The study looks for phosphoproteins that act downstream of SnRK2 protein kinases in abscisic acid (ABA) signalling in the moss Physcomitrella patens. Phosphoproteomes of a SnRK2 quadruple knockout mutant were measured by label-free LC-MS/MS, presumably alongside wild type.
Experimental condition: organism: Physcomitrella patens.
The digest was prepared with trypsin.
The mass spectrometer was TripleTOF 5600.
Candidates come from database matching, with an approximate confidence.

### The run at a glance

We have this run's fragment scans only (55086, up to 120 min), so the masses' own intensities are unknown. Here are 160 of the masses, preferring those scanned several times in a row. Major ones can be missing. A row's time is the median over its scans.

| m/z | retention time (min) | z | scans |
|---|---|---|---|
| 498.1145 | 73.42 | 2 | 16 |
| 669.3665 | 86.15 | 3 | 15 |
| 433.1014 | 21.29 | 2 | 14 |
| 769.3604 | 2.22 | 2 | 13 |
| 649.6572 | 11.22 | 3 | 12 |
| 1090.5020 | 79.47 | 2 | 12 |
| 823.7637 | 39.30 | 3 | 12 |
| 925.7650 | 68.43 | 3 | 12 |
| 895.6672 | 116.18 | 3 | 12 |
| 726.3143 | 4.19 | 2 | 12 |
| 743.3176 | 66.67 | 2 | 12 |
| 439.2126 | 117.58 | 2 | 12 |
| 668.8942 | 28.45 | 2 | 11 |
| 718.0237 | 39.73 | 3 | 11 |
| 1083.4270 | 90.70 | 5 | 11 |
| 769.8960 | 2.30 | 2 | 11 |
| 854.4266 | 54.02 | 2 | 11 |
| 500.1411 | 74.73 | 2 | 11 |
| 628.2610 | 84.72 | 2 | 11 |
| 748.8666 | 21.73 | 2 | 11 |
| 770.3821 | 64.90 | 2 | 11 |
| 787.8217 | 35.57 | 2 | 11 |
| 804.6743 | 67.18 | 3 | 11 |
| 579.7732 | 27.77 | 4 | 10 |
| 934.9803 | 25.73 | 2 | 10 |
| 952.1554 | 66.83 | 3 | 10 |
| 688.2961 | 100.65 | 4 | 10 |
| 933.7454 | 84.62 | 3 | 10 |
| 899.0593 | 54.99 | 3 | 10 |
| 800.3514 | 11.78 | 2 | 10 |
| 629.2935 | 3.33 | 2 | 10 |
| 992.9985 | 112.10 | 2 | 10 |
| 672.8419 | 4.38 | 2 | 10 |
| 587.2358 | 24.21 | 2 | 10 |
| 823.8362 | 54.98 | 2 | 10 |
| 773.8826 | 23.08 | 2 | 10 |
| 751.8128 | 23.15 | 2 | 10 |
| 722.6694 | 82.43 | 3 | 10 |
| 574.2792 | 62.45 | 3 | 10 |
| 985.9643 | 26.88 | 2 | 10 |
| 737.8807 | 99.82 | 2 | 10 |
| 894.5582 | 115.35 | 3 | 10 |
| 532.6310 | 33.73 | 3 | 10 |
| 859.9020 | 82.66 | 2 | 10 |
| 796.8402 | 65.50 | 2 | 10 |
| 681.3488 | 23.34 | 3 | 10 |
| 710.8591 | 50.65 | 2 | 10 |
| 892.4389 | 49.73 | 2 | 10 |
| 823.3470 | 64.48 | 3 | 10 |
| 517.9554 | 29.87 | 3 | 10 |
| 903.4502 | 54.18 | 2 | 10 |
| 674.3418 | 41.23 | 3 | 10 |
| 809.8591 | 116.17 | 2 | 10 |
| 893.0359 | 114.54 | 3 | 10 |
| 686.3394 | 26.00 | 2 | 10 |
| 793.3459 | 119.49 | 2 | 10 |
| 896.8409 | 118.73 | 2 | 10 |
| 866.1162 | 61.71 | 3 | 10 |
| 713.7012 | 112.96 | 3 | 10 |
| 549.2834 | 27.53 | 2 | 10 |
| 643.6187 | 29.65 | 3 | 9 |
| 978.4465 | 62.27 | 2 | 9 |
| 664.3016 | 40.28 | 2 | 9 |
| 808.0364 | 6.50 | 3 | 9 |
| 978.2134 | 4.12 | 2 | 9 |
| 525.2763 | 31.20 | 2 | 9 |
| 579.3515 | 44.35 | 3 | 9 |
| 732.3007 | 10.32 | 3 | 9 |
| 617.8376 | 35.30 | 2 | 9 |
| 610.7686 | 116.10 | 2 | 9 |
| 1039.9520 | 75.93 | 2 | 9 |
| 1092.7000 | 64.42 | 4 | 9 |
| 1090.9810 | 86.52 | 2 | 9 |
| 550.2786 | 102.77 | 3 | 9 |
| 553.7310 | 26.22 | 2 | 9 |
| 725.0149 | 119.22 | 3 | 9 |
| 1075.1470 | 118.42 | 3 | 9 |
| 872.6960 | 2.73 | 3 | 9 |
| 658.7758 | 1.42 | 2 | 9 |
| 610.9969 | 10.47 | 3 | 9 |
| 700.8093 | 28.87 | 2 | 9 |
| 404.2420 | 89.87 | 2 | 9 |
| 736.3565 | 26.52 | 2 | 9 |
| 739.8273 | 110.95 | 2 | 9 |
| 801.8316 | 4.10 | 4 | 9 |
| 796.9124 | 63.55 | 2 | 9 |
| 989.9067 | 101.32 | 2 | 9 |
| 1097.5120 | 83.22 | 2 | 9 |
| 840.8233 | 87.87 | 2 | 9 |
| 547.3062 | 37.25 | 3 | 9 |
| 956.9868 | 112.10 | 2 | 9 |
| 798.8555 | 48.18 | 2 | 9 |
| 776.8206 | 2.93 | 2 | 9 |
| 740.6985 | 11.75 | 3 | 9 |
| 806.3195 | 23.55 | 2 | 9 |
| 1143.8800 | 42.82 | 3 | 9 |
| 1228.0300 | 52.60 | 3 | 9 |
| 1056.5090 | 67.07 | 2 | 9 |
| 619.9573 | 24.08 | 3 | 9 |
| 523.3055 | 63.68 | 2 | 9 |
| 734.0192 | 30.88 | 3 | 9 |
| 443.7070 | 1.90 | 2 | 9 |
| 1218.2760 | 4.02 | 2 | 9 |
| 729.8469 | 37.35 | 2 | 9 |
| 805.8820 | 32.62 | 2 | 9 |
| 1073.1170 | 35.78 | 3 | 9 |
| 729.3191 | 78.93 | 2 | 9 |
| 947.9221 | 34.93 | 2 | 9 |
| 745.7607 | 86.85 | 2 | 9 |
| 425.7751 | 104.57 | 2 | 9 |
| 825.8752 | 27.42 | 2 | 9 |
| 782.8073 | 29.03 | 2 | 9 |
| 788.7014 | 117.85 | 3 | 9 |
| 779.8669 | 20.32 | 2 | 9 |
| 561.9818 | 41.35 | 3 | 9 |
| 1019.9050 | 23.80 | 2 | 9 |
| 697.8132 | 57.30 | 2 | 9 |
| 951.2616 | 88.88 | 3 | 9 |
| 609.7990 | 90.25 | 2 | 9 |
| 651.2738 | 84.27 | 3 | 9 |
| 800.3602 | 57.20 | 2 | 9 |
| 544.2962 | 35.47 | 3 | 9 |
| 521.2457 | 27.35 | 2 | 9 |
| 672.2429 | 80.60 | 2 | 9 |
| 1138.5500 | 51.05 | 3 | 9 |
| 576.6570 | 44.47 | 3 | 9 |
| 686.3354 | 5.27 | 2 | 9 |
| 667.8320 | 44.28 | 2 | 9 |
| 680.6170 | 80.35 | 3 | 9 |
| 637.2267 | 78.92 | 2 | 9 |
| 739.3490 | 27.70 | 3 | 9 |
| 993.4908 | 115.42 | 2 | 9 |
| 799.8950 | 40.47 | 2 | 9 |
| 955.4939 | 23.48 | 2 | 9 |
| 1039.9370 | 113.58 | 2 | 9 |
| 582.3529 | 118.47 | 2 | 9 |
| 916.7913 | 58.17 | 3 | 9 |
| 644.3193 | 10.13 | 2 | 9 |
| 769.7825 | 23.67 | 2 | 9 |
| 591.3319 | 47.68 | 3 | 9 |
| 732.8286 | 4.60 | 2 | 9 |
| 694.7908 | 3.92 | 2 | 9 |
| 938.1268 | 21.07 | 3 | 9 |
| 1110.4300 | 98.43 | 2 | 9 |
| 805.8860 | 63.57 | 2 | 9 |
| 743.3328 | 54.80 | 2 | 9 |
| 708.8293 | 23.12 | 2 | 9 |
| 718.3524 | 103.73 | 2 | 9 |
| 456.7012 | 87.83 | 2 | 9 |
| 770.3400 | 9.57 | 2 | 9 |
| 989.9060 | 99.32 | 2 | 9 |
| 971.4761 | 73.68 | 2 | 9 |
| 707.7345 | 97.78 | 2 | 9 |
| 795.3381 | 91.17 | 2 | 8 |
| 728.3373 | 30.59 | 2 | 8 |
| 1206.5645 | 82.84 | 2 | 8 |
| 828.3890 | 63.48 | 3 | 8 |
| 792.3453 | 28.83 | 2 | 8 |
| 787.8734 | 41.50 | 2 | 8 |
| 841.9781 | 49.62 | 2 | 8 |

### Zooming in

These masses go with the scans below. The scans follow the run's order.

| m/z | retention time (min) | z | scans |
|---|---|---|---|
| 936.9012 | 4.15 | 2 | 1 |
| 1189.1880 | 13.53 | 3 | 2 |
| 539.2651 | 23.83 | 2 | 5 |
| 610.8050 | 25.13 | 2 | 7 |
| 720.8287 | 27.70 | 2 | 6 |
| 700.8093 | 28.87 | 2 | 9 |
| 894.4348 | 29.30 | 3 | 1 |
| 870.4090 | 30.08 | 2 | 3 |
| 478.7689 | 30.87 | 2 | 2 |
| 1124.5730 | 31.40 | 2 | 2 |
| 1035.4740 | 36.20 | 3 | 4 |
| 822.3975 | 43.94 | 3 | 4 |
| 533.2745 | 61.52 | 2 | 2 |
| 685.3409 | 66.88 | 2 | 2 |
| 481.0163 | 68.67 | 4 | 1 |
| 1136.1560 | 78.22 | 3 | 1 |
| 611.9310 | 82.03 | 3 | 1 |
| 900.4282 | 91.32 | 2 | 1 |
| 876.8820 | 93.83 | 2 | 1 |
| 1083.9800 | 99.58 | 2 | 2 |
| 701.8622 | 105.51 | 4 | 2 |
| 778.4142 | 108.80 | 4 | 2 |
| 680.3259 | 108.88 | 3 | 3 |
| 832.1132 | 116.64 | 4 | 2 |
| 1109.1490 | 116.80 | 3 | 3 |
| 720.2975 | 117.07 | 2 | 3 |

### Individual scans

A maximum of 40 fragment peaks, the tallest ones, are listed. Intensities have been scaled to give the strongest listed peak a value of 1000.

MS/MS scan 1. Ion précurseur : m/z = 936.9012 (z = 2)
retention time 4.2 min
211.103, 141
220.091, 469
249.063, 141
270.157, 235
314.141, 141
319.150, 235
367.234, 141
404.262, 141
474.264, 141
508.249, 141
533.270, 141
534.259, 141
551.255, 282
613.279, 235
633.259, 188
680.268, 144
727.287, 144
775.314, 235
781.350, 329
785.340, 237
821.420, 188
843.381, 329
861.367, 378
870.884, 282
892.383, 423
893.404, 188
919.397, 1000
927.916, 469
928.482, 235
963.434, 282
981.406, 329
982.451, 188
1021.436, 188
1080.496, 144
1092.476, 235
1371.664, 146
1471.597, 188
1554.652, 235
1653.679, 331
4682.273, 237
Identified fragments: 220.091 y2 | 927.916 precursor-H2O 2+ | 892.383 b8 | 1653.679 b15 | 781.350 y7 | 981.406 y9 | 963.434 b9 | 551.255 y5 | 1554.652 b14 | 775.314 b7-H2O | 1092.476 b10 | 1080.496 y10
Peptide call: DWTGEGFVAETETMVSN (90%)

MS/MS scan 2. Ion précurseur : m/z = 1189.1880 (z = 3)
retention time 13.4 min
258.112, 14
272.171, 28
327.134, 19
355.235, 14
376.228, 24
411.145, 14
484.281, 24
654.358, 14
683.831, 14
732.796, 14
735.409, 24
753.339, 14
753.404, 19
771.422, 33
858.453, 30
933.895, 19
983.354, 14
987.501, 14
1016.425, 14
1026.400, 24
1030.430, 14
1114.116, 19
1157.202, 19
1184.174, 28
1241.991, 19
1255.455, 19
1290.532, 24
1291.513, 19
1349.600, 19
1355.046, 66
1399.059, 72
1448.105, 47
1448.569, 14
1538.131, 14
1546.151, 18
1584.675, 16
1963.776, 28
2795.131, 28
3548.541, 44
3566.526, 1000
Identified fragments: 771.422 b7 | 858.453 b8 | 272.171 y2 | 1963.776 y17 | 2795.131 y26 | 484.281 b4 | 1290.532 y23 2+ | 753.404 b7-H2O | 355.235 b3 | 654.358 b6-H2O | 732.796 y12 2+ | 753.339 y6
Peptide call: LLQESTVSGAADNQTSPSAEDGTC(cam)YETSARS(ph)PR (70%); or LLQESTVSGAADNQTSPSAEDGTC(cam)YETS(ph)ARSPR (15%)
The doubt is over which residue is modified.

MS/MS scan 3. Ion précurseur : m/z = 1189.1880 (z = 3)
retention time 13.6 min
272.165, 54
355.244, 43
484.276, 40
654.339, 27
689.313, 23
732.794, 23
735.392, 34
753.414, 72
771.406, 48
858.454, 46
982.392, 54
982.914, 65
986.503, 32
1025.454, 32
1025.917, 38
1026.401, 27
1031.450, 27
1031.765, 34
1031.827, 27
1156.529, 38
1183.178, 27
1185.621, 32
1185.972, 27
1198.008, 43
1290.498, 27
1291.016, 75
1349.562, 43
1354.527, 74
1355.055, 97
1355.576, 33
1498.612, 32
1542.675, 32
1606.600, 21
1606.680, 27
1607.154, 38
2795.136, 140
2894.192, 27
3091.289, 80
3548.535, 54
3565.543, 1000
Identified fragments: 3565.543 precursor | 2795.136 y26 | 1354.527 y25 2+ | 753.414 b7-H2O | 982.392 y17 2+ | 858.454 b8 | 484.276 b4 | 1025.917 y18 2+ | 1156.529 precursor-H3PO4 3+ | 986.503 b10 | 654.339 b6-H2O | 1290.498 y23 2+ | 2894.192 y27 | 1183.178 precursor-H2O 3+ | 732.794 y12 2+
Peptide call: LLQESTVSGAADNQTSPSAEDGTC(cam)YETSARS(ph)PR (40%); or LLQESTVSGAADNQTSPSAEDGTC(cam)Y(ph)ETSARSPR (35%); or LLQESTVSGAADNQTSPSAEDGTC(cam)YETS(ph)ARSPR (5%)
The doubt is over which residue is modified.

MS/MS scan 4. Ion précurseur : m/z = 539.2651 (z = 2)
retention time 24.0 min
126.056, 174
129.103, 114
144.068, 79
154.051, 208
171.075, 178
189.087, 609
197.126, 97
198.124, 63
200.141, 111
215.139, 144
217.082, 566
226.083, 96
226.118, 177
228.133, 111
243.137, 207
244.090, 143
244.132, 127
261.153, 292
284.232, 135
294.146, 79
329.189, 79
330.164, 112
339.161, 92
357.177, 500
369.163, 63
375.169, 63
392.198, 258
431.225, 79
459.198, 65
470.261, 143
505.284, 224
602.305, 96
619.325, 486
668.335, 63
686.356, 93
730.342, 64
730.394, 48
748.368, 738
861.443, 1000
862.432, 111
Identified fragments: 861.443 y7 | 748.368 y6 | 189.087 a2 | 217.082 b2 | 357.177 LEN internal | 619.325 y5 | 261.153 y2 | 392.198 y3 | 505.284 y4 | 470.261 LENL internal | 244.132 y2-NH3 | 129.103 y1-H2O | 330.164 b3 | 200.141 NL-CO internal | 228.133 NL internal | 602.305 y5-NH3 | 431.225 y7 2+ | 730.342 y6-H2O | 375.169 y3-NH3 | 668.335 b6-H2O
Peptide call: SELENLMNK (99%)

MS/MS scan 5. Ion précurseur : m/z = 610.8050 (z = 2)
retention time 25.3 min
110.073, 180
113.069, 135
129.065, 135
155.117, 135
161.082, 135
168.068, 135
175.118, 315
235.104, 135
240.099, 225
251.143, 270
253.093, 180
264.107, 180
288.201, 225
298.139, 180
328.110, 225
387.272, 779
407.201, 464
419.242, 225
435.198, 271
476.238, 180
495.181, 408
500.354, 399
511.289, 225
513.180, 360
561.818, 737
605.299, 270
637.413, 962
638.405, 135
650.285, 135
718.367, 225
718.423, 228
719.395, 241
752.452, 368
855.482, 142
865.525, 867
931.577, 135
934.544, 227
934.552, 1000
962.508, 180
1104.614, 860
Identified fragments: 637.413 y5 | 865.525 y7 | 387.272 y3 | 561.818 precursor-H3PO4 2+ | 500.354 y4 | 175.118 y1 | 934.544 y8-H3PO4 | 288.201 y2 | 511.289 y9-H3PO4 2+ | 110.073 immonium H | 253.093 DH internal
Peptide call: TSS(ph)LDHIVLR (55%); or TS(ph)SLDHIVLR (35%); or T(ph)SSLDHIVLR (5%)
The doubt is over which residue is modified.

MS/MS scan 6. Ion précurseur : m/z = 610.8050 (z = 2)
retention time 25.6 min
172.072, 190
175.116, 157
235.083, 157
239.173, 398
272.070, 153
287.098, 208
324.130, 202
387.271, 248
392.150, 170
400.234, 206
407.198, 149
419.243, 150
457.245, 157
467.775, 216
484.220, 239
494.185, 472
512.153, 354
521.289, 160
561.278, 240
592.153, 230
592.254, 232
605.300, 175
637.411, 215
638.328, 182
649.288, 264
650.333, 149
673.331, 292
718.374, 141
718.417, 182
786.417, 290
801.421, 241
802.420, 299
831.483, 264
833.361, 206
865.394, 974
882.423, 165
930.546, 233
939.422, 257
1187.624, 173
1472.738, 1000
Identified fragments: 387.271 y3 | 467.775 y8-H3PO4 2+ | 637.411 y5 | 175.116 y1
Peptide call: TSS(ph)LDHIVLR (65%); or TS(ph)SLDHIVLR (10%); or T(ph)SSLDHIVLR (10%)
The doubt is over which residue is modified.

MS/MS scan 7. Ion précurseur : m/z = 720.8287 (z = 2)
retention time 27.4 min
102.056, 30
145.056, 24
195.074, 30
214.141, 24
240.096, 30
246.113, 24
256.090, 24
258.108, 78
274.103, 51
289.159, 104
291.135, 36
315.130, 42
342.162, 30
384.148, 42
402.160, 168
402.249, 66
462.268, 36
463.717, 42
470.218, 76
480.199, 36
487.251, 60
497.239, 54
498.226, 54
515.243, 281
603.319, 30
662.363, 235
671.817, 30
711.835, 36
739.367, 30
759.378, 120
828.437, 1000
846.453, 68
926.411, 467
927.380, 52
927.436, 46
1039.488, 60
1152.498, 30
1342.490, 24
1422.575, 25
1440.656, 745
Identified fragments: 828.437 y8-H3PO4 | 1440.656 precursor | 926.411 y8 | 515.243 b5 | 662.363 y6 | 402.160 b4 | 289.159 y3 | 258.108 EQ internal | 402.249 y4 | 1039.488 y9 | 487.251 a5 | 497.239 b5-H2O | 498.226 b5-NH3 | 274.103 b3 | 315.130 GEQ internal | 384.148 b4-H2O | 463.717 y8 2+ | 711.835 precursor-H2O 2+ | 1152.498 b10 | 102.056 immonium E | 240.096 EQ-H2O internal | 246.113 a3 | 256.090 b3-H2O
Peptide call: SGEQLPS(ph)PYLGGR (99%)

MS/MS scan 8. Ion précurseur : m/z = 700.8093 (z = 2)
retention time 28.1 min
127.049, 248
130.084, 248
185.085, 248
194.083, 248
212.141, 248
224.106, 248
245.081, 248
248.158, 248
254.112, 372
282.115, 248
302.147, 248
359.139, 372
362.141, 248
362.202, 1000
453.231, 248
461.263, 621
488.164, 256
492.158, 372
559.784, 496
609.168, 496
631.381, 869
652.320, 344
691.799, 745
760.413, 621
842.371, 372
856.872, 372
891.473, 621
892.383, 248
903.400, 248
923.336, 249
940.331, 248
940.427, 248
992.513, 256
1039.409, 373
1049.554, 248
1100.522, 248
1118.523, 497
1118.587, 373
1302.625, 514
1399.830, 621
Identified fragments: 362.202 y3 | 631.381 y6 | 691.799 precursor-H2O 2+ | 760.413 y7 | 461.263 y4 | 891.473 y8 | 1118.523 y11-H2O | 559.784 y11-H2O 2+ | 1039.409 b10 | 254.112 b3-H3PO4 | 492.158 b5-H2O | 842.371 b9-H3PO4 | 992.513 y9 | 130.084 y1-NH3 | 248.158 y2 | 940.331 b9
Peptide call: S(ph)PSGTMEGIVNTK (85%); or SPS(ph)GTMEGIVNTK (10%)
The doubt is over which residue is modified.

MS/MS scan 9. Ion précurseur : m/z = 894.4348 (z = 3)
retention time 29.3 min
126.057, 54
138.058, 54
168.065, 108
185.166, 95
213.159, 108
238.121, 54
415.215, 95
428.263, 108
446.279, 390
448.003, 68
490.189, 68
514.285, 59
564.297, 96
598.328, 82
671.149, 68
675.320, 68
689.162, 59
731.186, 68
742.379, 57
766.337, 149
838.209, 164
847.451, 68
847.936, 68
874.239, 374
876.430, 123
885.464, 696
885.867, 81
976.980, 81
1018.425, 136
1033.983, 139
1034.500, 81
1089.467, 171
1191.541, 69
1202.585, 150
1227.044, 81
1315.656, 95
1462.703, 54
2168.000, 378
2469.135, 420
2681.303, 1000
Identified fragments: 2469.135 y21 | 2168.000 y18 | 1089.467 y9 | 766.337 y6 | 1033.983 y17 2+ | 1018.425 y8 | 213.159 b2 | 564.297 y4 | 185.166 a2 | 415.215 b4 | 1315.656 y11 | 1191.541 y20 2+ | 514.285 b5 | 1462.703 y12
Peptide call: LVSDVTNDDLFFLLAHDSDQFNR (99%)

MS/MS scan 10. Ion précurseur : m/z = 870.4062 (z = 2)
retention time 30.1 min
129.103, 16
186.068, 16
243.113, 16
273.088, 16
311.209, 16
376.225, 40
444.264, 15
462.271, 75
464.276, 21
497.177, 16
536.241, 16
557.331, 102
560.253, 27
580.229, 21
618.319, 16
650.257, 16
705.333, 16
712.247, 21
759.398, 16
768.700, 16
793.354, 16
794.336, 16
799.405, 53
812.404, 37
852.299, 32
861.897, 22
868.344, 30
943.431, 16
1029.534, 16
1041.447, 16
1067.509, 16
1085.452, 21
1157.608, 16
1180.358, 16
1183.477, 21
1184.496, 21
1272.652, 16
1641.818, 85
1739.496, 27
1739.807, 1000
Identified fragments: 1739.807 precursor | 557.331 y5 | 868.344 b8 | 861.897 precursor-NH3 2+ | 1183.477 b11 | 712.247 b6 | 129.103 y1-H2O | 759.398 y7 | 1157.608 y11 | 1272.652 y12
Peptide call: KATS(ph)DEGVLSDPLAEK (60%); or KAT(ph)SDEGVLSDPLAEK (30%)
The doubt is over which residue is modified.

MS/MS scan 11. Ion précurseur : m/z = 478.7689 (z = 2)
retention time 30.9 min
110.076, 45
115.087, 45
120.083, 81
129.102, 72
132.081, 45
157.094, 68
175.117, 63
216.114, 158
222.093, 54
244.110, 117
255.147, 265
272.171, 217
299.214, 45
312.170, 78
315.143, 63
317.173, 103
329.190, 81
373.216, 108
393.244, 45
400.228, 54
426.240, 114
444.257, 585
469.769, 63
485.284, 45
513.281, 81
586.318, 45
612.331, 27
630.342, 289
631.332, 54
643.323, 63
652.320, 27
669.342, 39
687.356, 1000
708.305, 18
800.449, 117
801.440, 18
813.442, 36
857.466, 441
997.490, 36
Identified fragments: 687.356 y6 | 444.257 y4 | 857.466 y8 | 630.342 y5 | 255.147 y2-NH3 | 272.171 y2 | 216.114 GW-CO internal | 244.110 GW internal | 800.449 y7 | 426.240 y4-H2O | 373.216 y3 | 513.281 b5 | 129.102 a2 | 157.094 b2 | 175.117 y1 | 315.143 GWA internal | 469.769 precursor-H2O 2+ | 485.284 a5 | 669.342 y6-H2O | 612.331 y5-H2O
Peptide call: VGLGWATPR (99%)

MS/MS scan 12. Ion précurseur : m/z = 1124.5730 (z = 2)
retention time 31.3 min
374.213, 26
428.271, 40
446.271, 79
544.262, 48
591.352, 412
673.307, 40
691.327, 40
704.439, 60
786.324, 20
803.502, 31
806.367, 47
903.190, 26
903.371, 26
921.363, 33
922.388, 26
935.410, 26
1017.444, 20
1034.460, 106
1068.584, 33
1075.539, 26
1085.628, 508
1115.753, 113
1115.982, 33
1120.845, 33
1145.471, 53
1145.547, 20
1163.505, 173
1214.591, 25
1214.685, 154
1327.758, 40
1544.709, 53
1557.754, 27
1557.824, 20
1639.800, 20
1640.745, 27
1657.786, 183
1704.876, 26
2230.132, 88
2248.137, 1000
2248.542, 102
Identified fragments: 2248.137 precursor | 1085.628 y10 | 591.352 y5 | 1657.786 b15 | 1163.505 b10 | 1214.685 y11 | 1034.460 b9 | 704.439 y6 | 1544.709 b14 | 544.262 b5 | 806.367 b7 | 673.307 b6-H2O | 691.327 b6 | 1327.758 y12 | 803.502 y7 | 1640.745 b15-NH3 | 903.371 b8-H2O | 1704.876 y15 | 1557.824 y14 | 1639.800 b15-H2O
Peptide call: DIVDTFDDIEPGQVIPYLAK (90%)

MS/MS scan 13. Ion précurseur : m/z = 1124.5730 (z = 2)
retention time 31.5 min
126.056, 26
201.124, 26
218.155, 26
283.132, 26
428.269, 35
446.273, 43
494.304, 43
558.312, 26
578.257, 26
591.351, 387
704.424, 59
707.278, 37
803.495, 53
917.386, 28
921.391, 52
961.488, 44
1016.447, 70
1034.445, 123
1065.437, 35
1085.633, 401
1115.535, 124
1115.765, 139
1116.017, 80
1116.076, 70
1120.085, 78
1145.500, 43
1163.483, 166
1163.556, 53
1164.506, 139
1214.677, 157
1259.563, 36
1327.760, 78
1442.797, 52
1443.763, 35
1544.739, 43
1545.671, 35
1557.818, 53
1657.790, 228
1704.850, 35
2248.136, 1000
The same precursor as scan 12 and at about the same time. The peaks in common include that scan's y5, y6, y7, y10, y11, y12, y14 and y15.
Identified fragments: 2248.136 precursor | 1085.633 y10 | 591.351 y5 | 1657.790 b15 | 1214.677 y11 | 1327.760 y12 | 1116.076 precursor-NH3 2+ | 1016.447 b9-H2O | 704.424 y6 | 1557.818 y14 | 803.495 y7 | 921.391 b8 | 1442.797 y13 | 494.304 y4 | 1544.739 b14 | 1145.500 b10-H2O | 1704.850 y15 | 201.124 a2
Peptide call: DIVDTFDDIEPGQVIPYLAK (99%)

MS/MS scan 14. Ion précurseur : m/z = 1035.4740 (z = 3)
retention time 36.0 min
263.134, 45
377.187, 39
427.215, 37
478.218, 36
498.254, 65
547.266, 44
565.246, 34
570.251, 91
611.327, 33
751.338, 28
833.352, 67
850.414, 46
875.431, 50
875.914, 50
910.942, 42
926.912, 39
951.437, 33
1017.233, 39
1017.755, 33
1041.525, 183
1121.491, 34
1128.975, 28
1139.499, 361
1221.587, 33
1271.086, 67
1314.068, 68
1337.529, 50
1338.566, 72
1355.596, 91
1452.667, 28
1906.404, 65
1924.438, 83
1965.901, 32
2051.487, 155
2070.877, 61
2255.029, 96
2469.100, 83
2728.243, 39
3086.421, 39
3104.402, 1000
Identified fragments: 3104.402 precursor | 1139.499 y10 | 1041.525 y10-H3PO4 | 2255.029 y21 | 1355.596 b13 | 570.251 y10 2+ | 2469.100 y23 | 1338.566 b13-NH3 | 1314.068 y25 2+ | 833.352 b8-NH3 | 875.431 y16 2+ | 910.942 y17 2+ | 377.187 b3 | 2728.243 y26 | 478.218 y8 2+ | 1121.491 y10-H2O | 1221.587 y24-H3PO4 2+ | 951.437 b9 | 1965.901 b19 | 751.338 b7 | 1452.667 y13
Peptide call: VYNTSADVTM(ox)DAAPTVEAIPSTDAS(ph)PEKK (75%); or VYNTSADVTM(ox)DAAPTVEAIPST(ph)DASPEKK (10%); or VYNTSADVTM(ox)DAAPTVEAIPS(ph)TDASPEKK (5%)
The doubt is over which residue is modified.

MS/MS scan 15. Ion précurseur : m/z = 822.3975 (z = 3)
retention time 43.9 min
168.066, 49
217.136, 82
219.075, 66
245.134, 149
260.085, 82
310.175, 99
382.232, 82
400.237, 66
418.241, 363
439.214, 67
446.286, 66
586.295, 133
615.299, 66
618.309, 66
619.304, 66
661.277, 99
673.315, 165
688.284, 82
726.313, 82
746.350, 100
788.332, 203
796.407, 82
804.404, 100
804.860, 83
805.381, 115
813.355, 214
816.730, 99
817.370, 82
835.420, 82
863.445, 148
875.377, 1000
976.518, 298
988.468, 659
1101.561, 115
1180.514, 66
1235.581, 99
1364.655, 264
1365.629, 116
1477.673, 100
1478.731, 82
Identified fragments: 875.377 y7 | 988.468 y8 | 976.518 b8 | 1364.655 b12 | 788.332 y6 | 673.315 y5 | 245.134 b2 | 863.445 b7 | 586.295 y4 | 1101.561 y9 | 310.175 y2 | 816.730 precursor-NH3 3+ | 1235.581 b11 | 217.136 a2 | 439.214 y3
Peptide call: MLVYQDLISGDELLSDSFEYK (99%)

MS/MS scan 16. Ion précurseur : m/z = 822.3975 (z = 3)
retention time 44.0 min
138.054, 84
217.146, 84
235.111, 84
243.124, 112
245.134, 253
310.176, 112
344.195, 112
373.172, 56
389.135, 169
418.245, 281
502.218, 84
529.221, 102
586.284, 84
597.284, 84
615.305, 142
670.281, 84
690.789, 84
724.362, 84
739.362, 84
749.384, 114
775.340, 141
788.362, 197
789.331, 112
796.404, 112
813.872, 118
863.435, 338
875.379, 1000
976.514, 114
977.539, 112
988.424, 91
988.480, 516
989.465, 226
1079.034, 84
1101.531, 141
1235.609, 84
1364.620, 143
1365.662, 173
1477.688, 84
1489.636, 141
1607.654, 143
Same precursor as scan 15 and at about the same time. Recurring here: scan 15's b2, b7, b8, y2, y4, y7 and y8.
Identified fragments: 875.379 y7 | 988.480 y8 | 863.435 b7 | 245.134 b2 | 1364.620 b12 | 1101.531 y9 | 976.514 b8 | 310.176 y2 | 344.195 b3 | 586.284 y4 | 1235.609 b11 | 373.172 ISGD internal
Peptide call: MLVYQDLISGDELLSDSFEYK (99%)

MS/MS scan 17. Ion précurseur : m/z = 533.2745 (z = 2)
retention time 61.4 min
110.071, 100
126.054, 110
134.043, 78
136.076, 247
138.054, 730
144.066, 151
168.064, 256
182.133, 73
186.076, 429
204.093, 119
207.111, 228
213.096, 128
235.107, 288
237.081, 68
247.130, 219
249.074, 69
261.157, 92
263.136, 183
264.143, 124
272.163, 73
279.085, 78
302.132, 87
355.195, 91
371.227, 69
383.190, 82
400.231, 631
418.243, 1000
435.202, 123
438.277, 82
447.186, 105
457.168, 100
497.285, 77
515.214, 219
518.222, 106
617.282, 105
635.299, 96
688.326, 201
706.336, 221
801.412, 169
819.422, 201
Identified fragments: 235.107 b2 | 136.076 immonium Y | 207.111 a2 | 706.336 b7 | 247.130 y2 | 819.422 b8 | 688.326 b7-H2O | 801.412 b8-H2O | 518.222 b5-H2O | 617.282 b6-H2O | 635.299 b6 | 302.132 AET internal | 134.043 y1
Peptide call: AYAETVALLD (99%)

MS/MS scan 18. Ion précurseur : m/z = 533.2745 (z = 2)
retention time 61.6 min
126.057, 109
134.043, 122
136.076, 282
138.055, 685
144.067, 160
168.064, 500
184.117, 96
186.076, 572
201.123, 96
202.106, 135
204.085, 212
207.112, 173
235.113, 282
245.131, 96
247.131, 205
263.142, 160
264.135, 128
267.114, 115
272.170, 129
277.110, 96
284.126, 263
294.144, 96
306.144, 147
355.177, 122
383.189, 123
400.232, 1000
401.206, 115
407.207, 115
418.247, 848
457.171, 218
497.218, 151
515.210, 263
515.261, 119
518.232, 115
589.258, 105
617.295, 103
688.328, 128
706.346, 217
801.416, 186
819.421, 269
The same precursor as scan 17 and at about the same time. The peaks in common include that scan's b7, b8, y1 and y2.
Identified fragments: 136.076 immonium Y | 819.421 b8 | 706.346 b7 | 247.131 y2 | 801.416 b8-H2O | 207.112 a2 | 306.144 b3 | 688.328 b7-H2O | 134.043 y1 | 518.232 b5-H2O | 617.295 b6-H2O
Peptide call: AYAETVALLD (70%)

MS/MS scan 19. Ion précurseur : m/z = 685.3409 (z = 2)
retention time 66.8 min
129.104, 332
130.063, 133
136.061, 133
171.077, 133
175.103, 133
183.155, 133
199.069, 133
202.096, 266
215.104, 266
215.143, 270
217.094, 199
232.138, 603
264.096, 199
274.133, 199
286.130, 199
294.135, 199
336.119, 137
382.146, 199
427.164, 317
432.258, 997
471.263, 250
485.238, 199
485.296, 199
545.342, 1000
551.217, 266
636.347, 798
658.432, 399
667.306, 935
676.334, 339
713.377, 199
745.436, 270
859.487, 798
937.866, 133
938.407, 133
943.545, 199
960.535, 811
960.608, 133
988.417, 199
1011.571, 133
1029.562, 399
Identified fragments: 545.342 y5 | 432.258 y4 | 960.535 y9 | 636.347 precursor-H3PO4 2+ | 859.487 y8 | 232.138 y2 | 1029.562 y10-H3PO4 | 658.432 y6 | 676.334 precursor-H2O 2+ | 215.143 a2 | 745.436 y7 | 938.407 b8
Peptide call: LES(ph)TNSLLSIGR (95%)

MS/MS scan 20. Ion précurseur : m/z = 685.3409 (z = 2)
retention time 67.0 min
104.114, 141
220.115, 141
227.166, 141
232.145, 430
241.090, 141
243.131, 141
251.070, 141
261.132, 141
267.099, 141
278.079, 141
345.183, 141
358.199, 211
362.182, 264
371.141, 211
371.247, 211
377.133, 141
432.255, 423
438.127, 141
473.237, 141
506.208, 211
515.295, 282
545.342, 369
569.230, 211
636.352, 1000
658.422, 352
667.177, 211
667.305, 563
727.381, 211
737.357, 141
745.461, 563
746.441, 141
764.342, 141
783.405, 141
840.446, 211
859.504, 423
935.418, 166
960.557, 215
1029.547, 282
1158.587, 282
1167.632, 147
Same precursor as scan 19 and at about the same time. The peaks in common include scan 19's y4, y5, y6, y8 and y9.
Identified fragments: 636.352 precursor-H3PO4 2+ | 745.461 y7 | 432.255 y4 | 859.504 y8 | 545.342 y5 | 658.422 y6 | 515.295 y10-H3PO4 2+ | 960.557 y9 | 840.446 b8-H3PO4 | 243.131 b2
Peptide call: LES(ph)TNSLLSIGR (95%)

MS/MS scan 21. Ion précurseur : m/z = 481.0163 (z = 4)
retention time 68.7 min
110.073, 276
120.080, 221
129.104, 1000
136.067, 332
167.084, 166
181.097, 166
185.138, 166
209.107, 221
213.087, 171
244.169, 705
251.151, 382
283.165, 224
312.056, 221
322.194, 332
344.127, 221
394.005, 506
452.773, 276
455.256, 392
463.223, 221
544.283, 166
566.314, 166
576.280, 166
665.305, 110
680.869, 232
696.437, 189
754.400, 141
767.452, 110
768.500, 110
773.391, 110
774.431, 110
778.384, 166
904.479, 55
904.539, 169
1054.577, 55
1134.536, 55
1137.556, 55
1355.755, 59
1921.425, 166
Identified fragments: 244.169 y2 | 455.256 y4 | 452.773 y8 2+ | 110.073 immonium H | 680.869 y12 2+ | 120.080 immonium F | 344.127 PDM internal | 696.437 y6 | 904.539 y8 | 544.283 b5-NH3 | 566.314 y10-NH3 2+ | 754.400 y13 2+ | 665.305 PDMIHA internal | 773.391 b7 | 1137.556 b10-NH3
Peptide call: DGIKFPDMIHALKPNPK (90%)

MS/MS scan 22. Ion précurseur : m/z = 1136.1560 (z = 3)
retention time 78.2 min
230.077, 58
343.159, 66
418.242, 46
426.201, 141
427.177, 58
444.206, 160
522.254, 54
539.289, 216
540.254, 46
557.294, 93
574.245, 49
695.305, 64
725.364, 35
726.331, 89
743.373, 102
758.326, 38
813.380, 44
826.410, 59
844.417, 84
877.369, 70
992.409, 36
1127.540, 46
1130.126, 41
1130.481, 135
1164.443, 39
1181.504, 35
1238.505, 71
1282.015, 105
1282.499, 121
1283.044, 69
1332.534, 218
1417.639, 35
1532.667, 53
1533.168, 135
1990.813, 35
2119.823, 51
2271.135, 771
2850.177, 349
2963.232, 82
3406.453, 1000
Identified fragments: 3406.453 precursor | 2850.177 y25 | 1332.534 y24 2+ | 539.289 b5-H2O | 444.206 b4 | 426.201 b4-H2O | 1130.481 precursor-NH3 3+ | 1533.168 y27 2+ iso1 | 1282.015 y23 2+ | 743.373 b6 | 557.294 b5 | 726.331 b6-NH3 | 844.417 b7 | 2963.232 y26 | 1238.505 y22 2+ | 877.369 y7 | 343.159 b3 | 695.305 y12 2+ | 826.410 b7-H2O | 230.077 b2 | 427.177 b4-NH3 | 1532.667 y27 2+ | 2119.823 y19 | 574.245 y5 | 1164.443 y10 | 992.409 y8 | 725.364 b6-H2O | 1990.813 y18
Peptide call: DNLTLWTSDLQEEGGDDQPKGDDM(ox)RPEEAE (90%)

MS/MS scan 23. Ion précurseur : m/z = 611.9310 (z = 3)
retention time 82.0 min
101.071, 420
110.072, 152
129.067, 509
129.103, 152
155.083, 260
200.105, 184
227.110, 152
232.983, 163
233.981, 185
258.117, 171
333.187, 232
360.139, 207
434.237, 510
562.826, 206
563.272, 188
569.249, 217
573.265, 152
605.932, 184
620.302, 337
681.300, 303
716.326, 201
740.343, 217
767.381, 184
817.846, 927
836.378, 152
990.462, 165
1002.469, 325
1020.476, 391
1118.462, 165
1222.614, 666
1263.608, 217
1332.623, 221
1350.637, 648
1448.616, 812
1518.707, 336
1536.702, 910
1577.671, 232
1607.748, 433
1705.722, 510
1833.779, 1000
Identified fragments: 1833.779 precursor | 817.846 y15 2+ | 1536.702 y15-H3PO4 | 1448.616 y13 | 1350.637 y13-H3PO4 | 1705.722 y16 | 434.237 y4 | 129.067 b2 | 1607.748 y16-H3PO4 | 101.071 a2 | 1020.476 y10-H3PO4 | 620.302 y6 | 681.300 y12 2+ | 1577.671 y14 | 333.187 y3 | 569.249 y16 3+ | 740.343 y14-H3PO4 2+ | 1263.608 y12-H3PO4 | 716.326 b8 | 563.272 y5 | 200.105 b3 | 605.932 precursor-H2O 3+ | 767.381 y7 | 1118.462 y10 | 836.378 y8-H3PO4
Peptide call: GAAGESSRPSS(ph)FGETTGR (75%); or GAAGESSRPS(ph)SFGETTGR (20%)
The doubt is over which residue is modified.

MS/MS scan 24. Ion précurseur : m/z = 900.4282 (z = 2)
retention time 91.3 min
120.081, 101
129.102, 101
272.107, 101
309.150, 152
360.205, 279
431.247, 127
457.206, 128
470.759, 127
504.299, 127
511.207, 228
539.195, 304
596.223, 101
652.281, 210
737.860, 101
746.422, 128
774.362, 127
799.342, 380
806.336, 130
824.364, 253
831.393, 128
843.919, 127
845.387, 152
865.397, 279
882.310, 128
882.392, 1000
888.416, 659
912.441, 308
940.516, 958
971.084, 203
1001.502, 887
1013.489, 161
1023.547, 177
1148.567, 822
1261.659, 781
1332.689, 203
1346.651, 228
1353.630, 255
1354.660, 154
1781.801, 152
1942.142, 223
Identified fragments: 1001.502 y10 | 1148.567 y11 | 1261.659 y12 | 888.416 y9 | 799.342 b7 | 912.441 b8 | 539.195 b5 | 360.205 y4 | 652.281 b6 | 1332.689 y13 | 774.362 y8 | 120.081 immonium F
Peptide call: GKMC(triox)ALFINDLDAGAGR (35%)

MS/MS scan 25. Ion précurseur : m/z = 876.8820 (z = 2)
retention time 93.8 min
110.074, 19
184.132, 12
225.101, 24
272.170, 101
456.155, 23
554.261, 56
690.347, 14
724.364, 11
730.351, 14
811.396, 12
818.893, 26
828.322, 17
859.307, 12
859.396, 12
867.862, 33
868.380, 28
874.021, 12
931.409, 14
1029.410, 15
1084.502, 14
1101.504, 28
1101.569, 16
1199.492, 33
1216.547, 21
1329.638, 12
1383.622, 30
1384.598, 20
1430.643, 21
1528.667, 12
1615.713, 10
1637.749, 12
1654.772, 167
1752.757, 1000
Identified fragments: 1752.757 precursor | 272.170 y2 | 554.261 b5 | 1199.492 y12 | 867.862 precursor-H2O 2+ | 1383.622 b15-H3PO4 | 868.380 precursor-NH3 2+ | 225.101 b2 | 1216.547 y13-H3PO4 | 110.074 immonium H | 828.322 y8 | 1029.410 y10 | 730.351 y8-H3PO4 | 931.409 y10-H3PO4 | 1528.667 y15 | 811.396 b8 | 1329.638 y14-H3PO4 | 724.364 b7 | 1615.713 y16
Peptide call: HSTLDGLSNSSASGS(ph)PR (65%); or HSTLDGLSNSSAS(ph)GSPR (10%); or HSTLDGLSNS(ph)SASGSPR (10%); or HSTLDGLSNSS(ph)ASGSPR (10%)
The doubt is over which residue is modified.

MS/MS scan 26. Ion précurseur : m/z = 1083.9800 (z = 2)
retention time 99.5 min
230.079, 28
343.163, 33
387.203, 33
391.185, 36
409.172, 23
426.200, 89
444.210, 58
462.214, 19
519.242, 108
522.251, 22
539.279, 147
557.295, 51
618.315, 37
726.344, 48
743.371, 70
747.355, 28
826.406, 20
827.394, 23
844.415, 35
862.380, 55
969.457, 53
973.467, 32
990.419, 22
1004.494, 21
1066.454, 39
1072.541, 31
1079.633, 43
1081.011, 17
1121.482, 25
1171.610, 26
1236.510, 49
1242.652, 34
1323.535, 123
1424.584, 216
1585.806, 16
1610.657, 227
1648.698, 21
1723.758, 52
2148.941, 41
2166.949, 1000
Identified fragments: 2166.949 precursor | 1610.657 y14 | 1424.584 y13 | 539.279 b5-H2O | 1323.535 y12 | 519.242 y5 | 426.200 b4-H2O | 743.371 b6 | 444.210 b4 | 862.380 y8 | 969.457 y17 2+ | 1723.758 y15 | 557.295 b5 | 1236.510 y11 | 726.344 b6-NH3 | 618.315 y6 | 391.185 y3 | 844.415 b7 | 343.163 b3 | 230.079 b2 | 747.355 y7 | 1121.482 y10 | 827.394 b7-NH3 | 990.419 y9 | 1648.698 b14 | 826.406 b7-H2O | 462.214 y4
Peptide call: DNLTLWTSDMQDEVGAEDK (99%)

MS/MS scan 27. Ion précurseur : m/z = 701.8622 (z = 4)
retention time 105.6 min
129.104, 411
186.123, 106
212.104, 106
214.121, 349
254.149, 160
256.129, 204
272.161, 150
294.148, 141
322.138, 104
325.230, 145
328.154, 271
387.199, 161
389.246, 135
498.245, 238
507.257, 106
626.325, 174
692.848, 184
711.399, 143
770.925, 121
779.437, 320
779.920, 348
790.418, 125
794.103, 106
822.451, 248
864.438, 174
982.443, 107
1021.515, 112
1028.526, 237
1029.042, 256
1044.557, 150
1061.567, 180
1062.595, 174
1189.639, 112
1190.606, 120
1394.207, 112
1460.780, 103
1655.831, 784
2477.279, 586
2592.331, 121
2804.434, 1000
Identified fragments: 2804.434 precursor | 1655.831 y16 | 2477.279 y24 | 129.104 y1-H2O | 214.121 b3 | 779.437 y16-H3PO4 2+ | 1028.526 b22-H3PO4 2+ | 256.129 PGT internal | 1061.567 y11-H3PO4 | 864.438 y25 3+ | 387.199 y11 3+ | 254.149 GTL-H2O internal | 272.161 GTL internal | 389.246 y4 | 1190.606 y23 2+ | 1189.639 y12-H3PO4 | 186.123 a3 | 507.257 b6-NH3 | 1460.780 y15-H3PO4
Peptide call: GGVNPVKPGTNQPGTLQGGGT(ph)RYVGGKK (75%); or GGVNPVKPGTNQPGT(ph)LQGGGTRYVGGKK (15%)
The doubt is over which residue is modified.

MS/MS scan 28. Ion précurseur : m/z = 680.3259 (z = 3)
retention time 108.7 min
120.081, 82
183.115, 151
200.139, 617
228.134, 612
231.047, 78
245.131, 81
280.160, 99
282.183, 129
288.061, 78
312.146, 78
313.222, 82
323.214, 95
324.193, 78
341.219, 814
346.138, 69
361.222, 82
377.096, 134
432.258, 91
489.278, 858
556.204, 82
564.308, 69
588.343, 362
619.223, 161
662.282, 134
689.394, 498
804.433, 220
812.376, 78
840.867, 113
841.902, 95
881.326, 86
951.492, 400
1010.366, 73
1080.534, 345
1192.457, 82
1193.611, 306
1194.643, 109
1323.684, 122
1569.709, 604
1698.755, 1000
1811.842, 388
Identified fragments: -
Peptide call: none found

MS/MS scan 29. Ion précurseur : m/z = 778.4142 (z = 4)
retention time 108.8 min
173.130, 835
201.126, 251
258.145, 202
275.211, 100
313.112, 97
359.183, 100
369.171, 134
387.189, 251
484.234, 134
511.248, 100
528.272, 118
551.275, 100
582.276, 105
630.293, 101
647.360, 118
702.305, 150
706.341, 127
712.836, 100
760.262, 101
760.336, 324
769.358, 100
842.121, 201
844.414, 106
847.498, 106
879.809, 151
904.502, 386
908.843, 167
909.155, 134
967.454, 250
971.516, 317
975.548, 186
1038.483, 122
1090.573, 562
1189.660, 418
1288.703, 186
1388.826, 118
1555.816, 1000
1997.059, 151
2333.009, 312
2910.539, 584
Identified fragments: 1555.816 precursor 2+ | 173.130 a2 | 2910.539 y32 | 1090.573 y11 | 1189.660 y12 | 904.502 y9 | 201.126 b2 | 387.189 b4 | 258.145 b3 | 842.121 y28 3+ | 975.548 y10 | 1288.703 y13 | 1997.059 y21 | 879.809 y29 3+ | 369.171 b4-H2O | 647.360 y6 | 847.498 y8 | 275.211 y2
Peptide call: SLGESIATAAAAAHSGSAAVVVVDAGSLSDAVKK (90%)

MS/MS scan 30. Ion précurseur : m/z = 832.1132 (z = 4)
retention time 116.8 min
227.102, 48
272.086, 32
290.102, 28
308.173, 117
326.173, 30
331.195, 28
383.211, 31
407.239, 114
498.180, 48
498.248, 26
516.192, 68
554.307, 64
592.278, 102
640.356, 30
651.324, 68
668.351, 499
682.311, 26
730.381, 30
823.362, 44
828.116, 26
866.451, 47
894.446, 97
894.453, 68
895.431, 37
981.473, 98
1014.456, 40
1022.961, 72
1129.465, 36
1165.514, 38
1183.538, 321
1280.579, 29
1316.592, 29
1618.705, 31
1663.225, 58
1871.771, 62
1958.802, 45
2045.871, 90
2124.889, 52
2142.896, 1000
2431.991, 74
Identified fragments: 2142.896 y19 | 668.351 b6 | 1183.538 b11 | 308.173 b3 | 407.239 b4 | 592.278 b11 2+ | 981.473 b9 | 894.446 b8 | 2045.871 y18 | 2431.991 y22 | 1022.961 y19-H3PO4 2+ | 651.324 b6-NH3 | 516.192 PESSD internal | 554.307 b5 | 1871.771 y16 | 1663.225 precursor 2+ | 2124.889 y19-H2O | 227.102 PE internal | 866.451 a8 | 1958.802 y17 | 1165.514 b11-H2O | 1129.465 y20 2+ | 383.211 b7 2+ | 1618.705 y29-H2O 2+ | 730.381 y7-H3PO4 | 640.356 a6 | 1280.579 b12 | 1316.592 y12-H3PO4 | 331.195 y3 | 498.248 HVFN internal
Peptide call: AVHVFNPESSDPSSSNQQNEDEVSSRS(ph)PSK (60%); or AVHVFNPESSDPSSSNQQNEDEVSS(ph)RSPSK (15%); or AVHVFNPESSDPSSSNQQNEDEVS(ph)SRSPSK (15%)
The doubt is over which residue is modified.

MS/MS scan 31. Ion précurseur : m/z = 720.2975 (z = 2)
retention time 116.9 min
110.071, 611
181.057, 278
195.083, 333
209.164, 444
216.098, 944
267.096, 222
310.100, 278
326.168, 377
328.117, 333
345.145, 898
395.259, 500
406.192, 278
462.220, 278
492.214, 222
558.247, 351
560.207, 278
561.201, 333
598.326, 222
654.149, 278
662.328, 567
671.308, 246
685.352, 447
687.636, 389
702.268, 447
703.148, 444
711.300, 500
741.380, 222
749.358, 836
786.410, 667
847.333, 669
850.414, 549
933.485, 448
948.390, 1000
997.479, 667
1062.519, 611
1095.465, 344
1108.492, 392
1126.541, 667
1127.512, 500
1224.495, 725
Identified fragments: 948.390 y8 | 216.098 b2 | 345.145 b3 | 749.358 y7-H3PO4 | 1224.495 y10 | 847.333 y7 | 997.479 y9-H3PO4 | 1126.541 y10-H3PO4 | 662.328 y6-H3PO4 | 850.414 y8-H3PO4 | 711.300 precursor-H2O 2+ | 1095.465 y9 | 328.117 b3-NH3 | 462.220 y4-H3PO4 | 671.308 precursor-H3PO4 2+ | 492.214 b4
Peptide call: SQEFTSSIS(ph)M(ox)AR (90%); or SQEFTSS(ph)ISM(ox)AR (5%)
The doubt is over which residue is modified.

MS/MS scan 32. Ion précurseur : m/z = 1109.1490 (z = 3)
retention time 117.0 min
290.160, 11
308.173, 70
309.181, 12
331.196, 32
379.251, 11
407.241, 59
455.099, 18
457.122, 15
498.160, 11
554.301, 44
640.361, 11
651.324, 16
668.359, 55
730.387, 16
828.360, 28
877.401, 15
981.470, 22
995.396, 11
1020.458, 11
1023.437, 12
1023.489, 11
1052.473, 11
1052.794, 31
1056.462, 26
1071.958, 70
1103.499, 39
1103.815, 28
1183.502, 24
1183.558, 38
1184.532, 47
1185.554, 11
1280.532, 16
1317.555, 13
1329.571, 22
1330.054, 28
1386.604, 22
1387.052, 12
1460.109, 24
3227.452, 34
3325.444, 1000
Identified fragments: 3325.444 precursor | 308.173 b3 | 1071.958 y19 2+ | 407.241 b4 | 668.359 b6 | 554.301 b5 | 1183.558 b11 | 331.196 y3 | 828.360 y7 | 1056.462 y9 | 1460.109 y26 2+ | 981.470 b9 | 730.387 y7-H3PO4 | 651.324 b6-NH3 | 1280.532 y24-H3PO4 2+ | 1023.437 y18 2+ | 290.160 b3-H2O | 640.361 a6
Peptide call: AVHVFNPESSDPSSSNQQNEDEVSSRS(ph)PSK (60%); or AVHVFNPESSDPSSSNQQNEDEVS(ph)SRSPSK (15%); or AVHVFNPESSDPSSSNQQNEDEVSS(ph)RSPSK (15%)
The doubt is over which residue is modified.

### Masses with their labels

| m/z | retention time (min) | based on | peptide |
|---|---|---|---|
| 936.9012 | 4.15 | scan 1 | DWTGEGFVAETETMVSN |
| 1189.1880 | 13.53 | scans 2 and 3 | LLQESTVSGAADNQTSPSAEDGTC(cam)YETSARS(ph)PR (site uncertain) |
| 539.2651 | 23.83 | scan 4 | SELENLMNK |
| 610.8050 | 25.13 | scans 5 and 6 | TSS(ph)LDHIVLR (site uncertain) |
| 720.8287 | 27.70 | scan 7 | SGEQLPS(ph)PYLGGR |
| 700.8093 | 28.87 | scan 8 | S(ph)PSGTMEGIVNTK (site uncertain) |
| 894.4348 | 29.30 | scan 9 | LVSDVTNDDLFFLLAHDSDQFNR |
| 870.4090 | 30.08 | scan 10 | KATS(ph)DEGVLSDPLAEK (site uncertain) |
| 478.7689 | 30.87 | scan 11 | VGLGWATPR |
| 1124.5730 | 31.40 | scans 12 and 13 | DIVDTFDDIEPGQVIPYLAK |
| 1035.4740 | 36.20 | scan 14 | VYNTSADVTM(ox)DAAPTVEAIPSTDAS(ph)PEKK (site uncertain) |
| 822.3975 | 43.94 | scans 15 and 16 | MLVYQDLISGDELLSDSFEYK |
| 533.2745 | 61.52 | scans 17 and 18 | AYAETVALLD |
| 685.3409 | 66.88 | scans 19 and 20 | LES(ph)TNSLLSIGR |
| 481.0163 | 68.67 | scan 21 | DGIKFPDMIHALKPNPK |
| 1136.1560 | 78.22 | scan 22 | DNLTLWTSDLQEEGGDDQPKGDDM(ox)RPEEAE |
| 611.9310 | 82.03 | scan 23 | GAAGESSRPSS(ph)FGETTGR (site uncertain) |
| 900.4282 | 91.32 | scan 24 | GKMC(triox)ALFINDLDAGAGR (only a guess) |
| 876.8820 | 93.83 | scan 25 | HSTLDGLSNSSASGS(ph)PR (site uncertain) |
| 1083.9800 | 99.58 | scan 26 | DNLTLWTSDMQDEVGAEDK |
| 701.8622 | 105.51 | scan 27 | GGVNPVKPGTNQPGTLQGGGT(ph)RYVGGKK (site uncertain) |
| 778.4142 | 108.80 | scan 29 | SLGESIATAAAAAHSGSAAVVVVDAGSLSDAVKK |
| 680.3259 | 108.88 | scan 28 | unknown |
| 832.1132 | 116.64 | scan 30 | AVHVFNPESSDPSSSNQQNEDEVSSRS(ph)PSK (site uncertain) |
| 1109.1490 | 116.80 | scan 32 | AVHVFNPESSDPSSSNQQNEDEVSSRS(ph)PSK (site uncertain) |
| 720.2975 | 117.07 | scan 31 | SQEFTSSIS(ph)M(ox)AR (site uncertain) |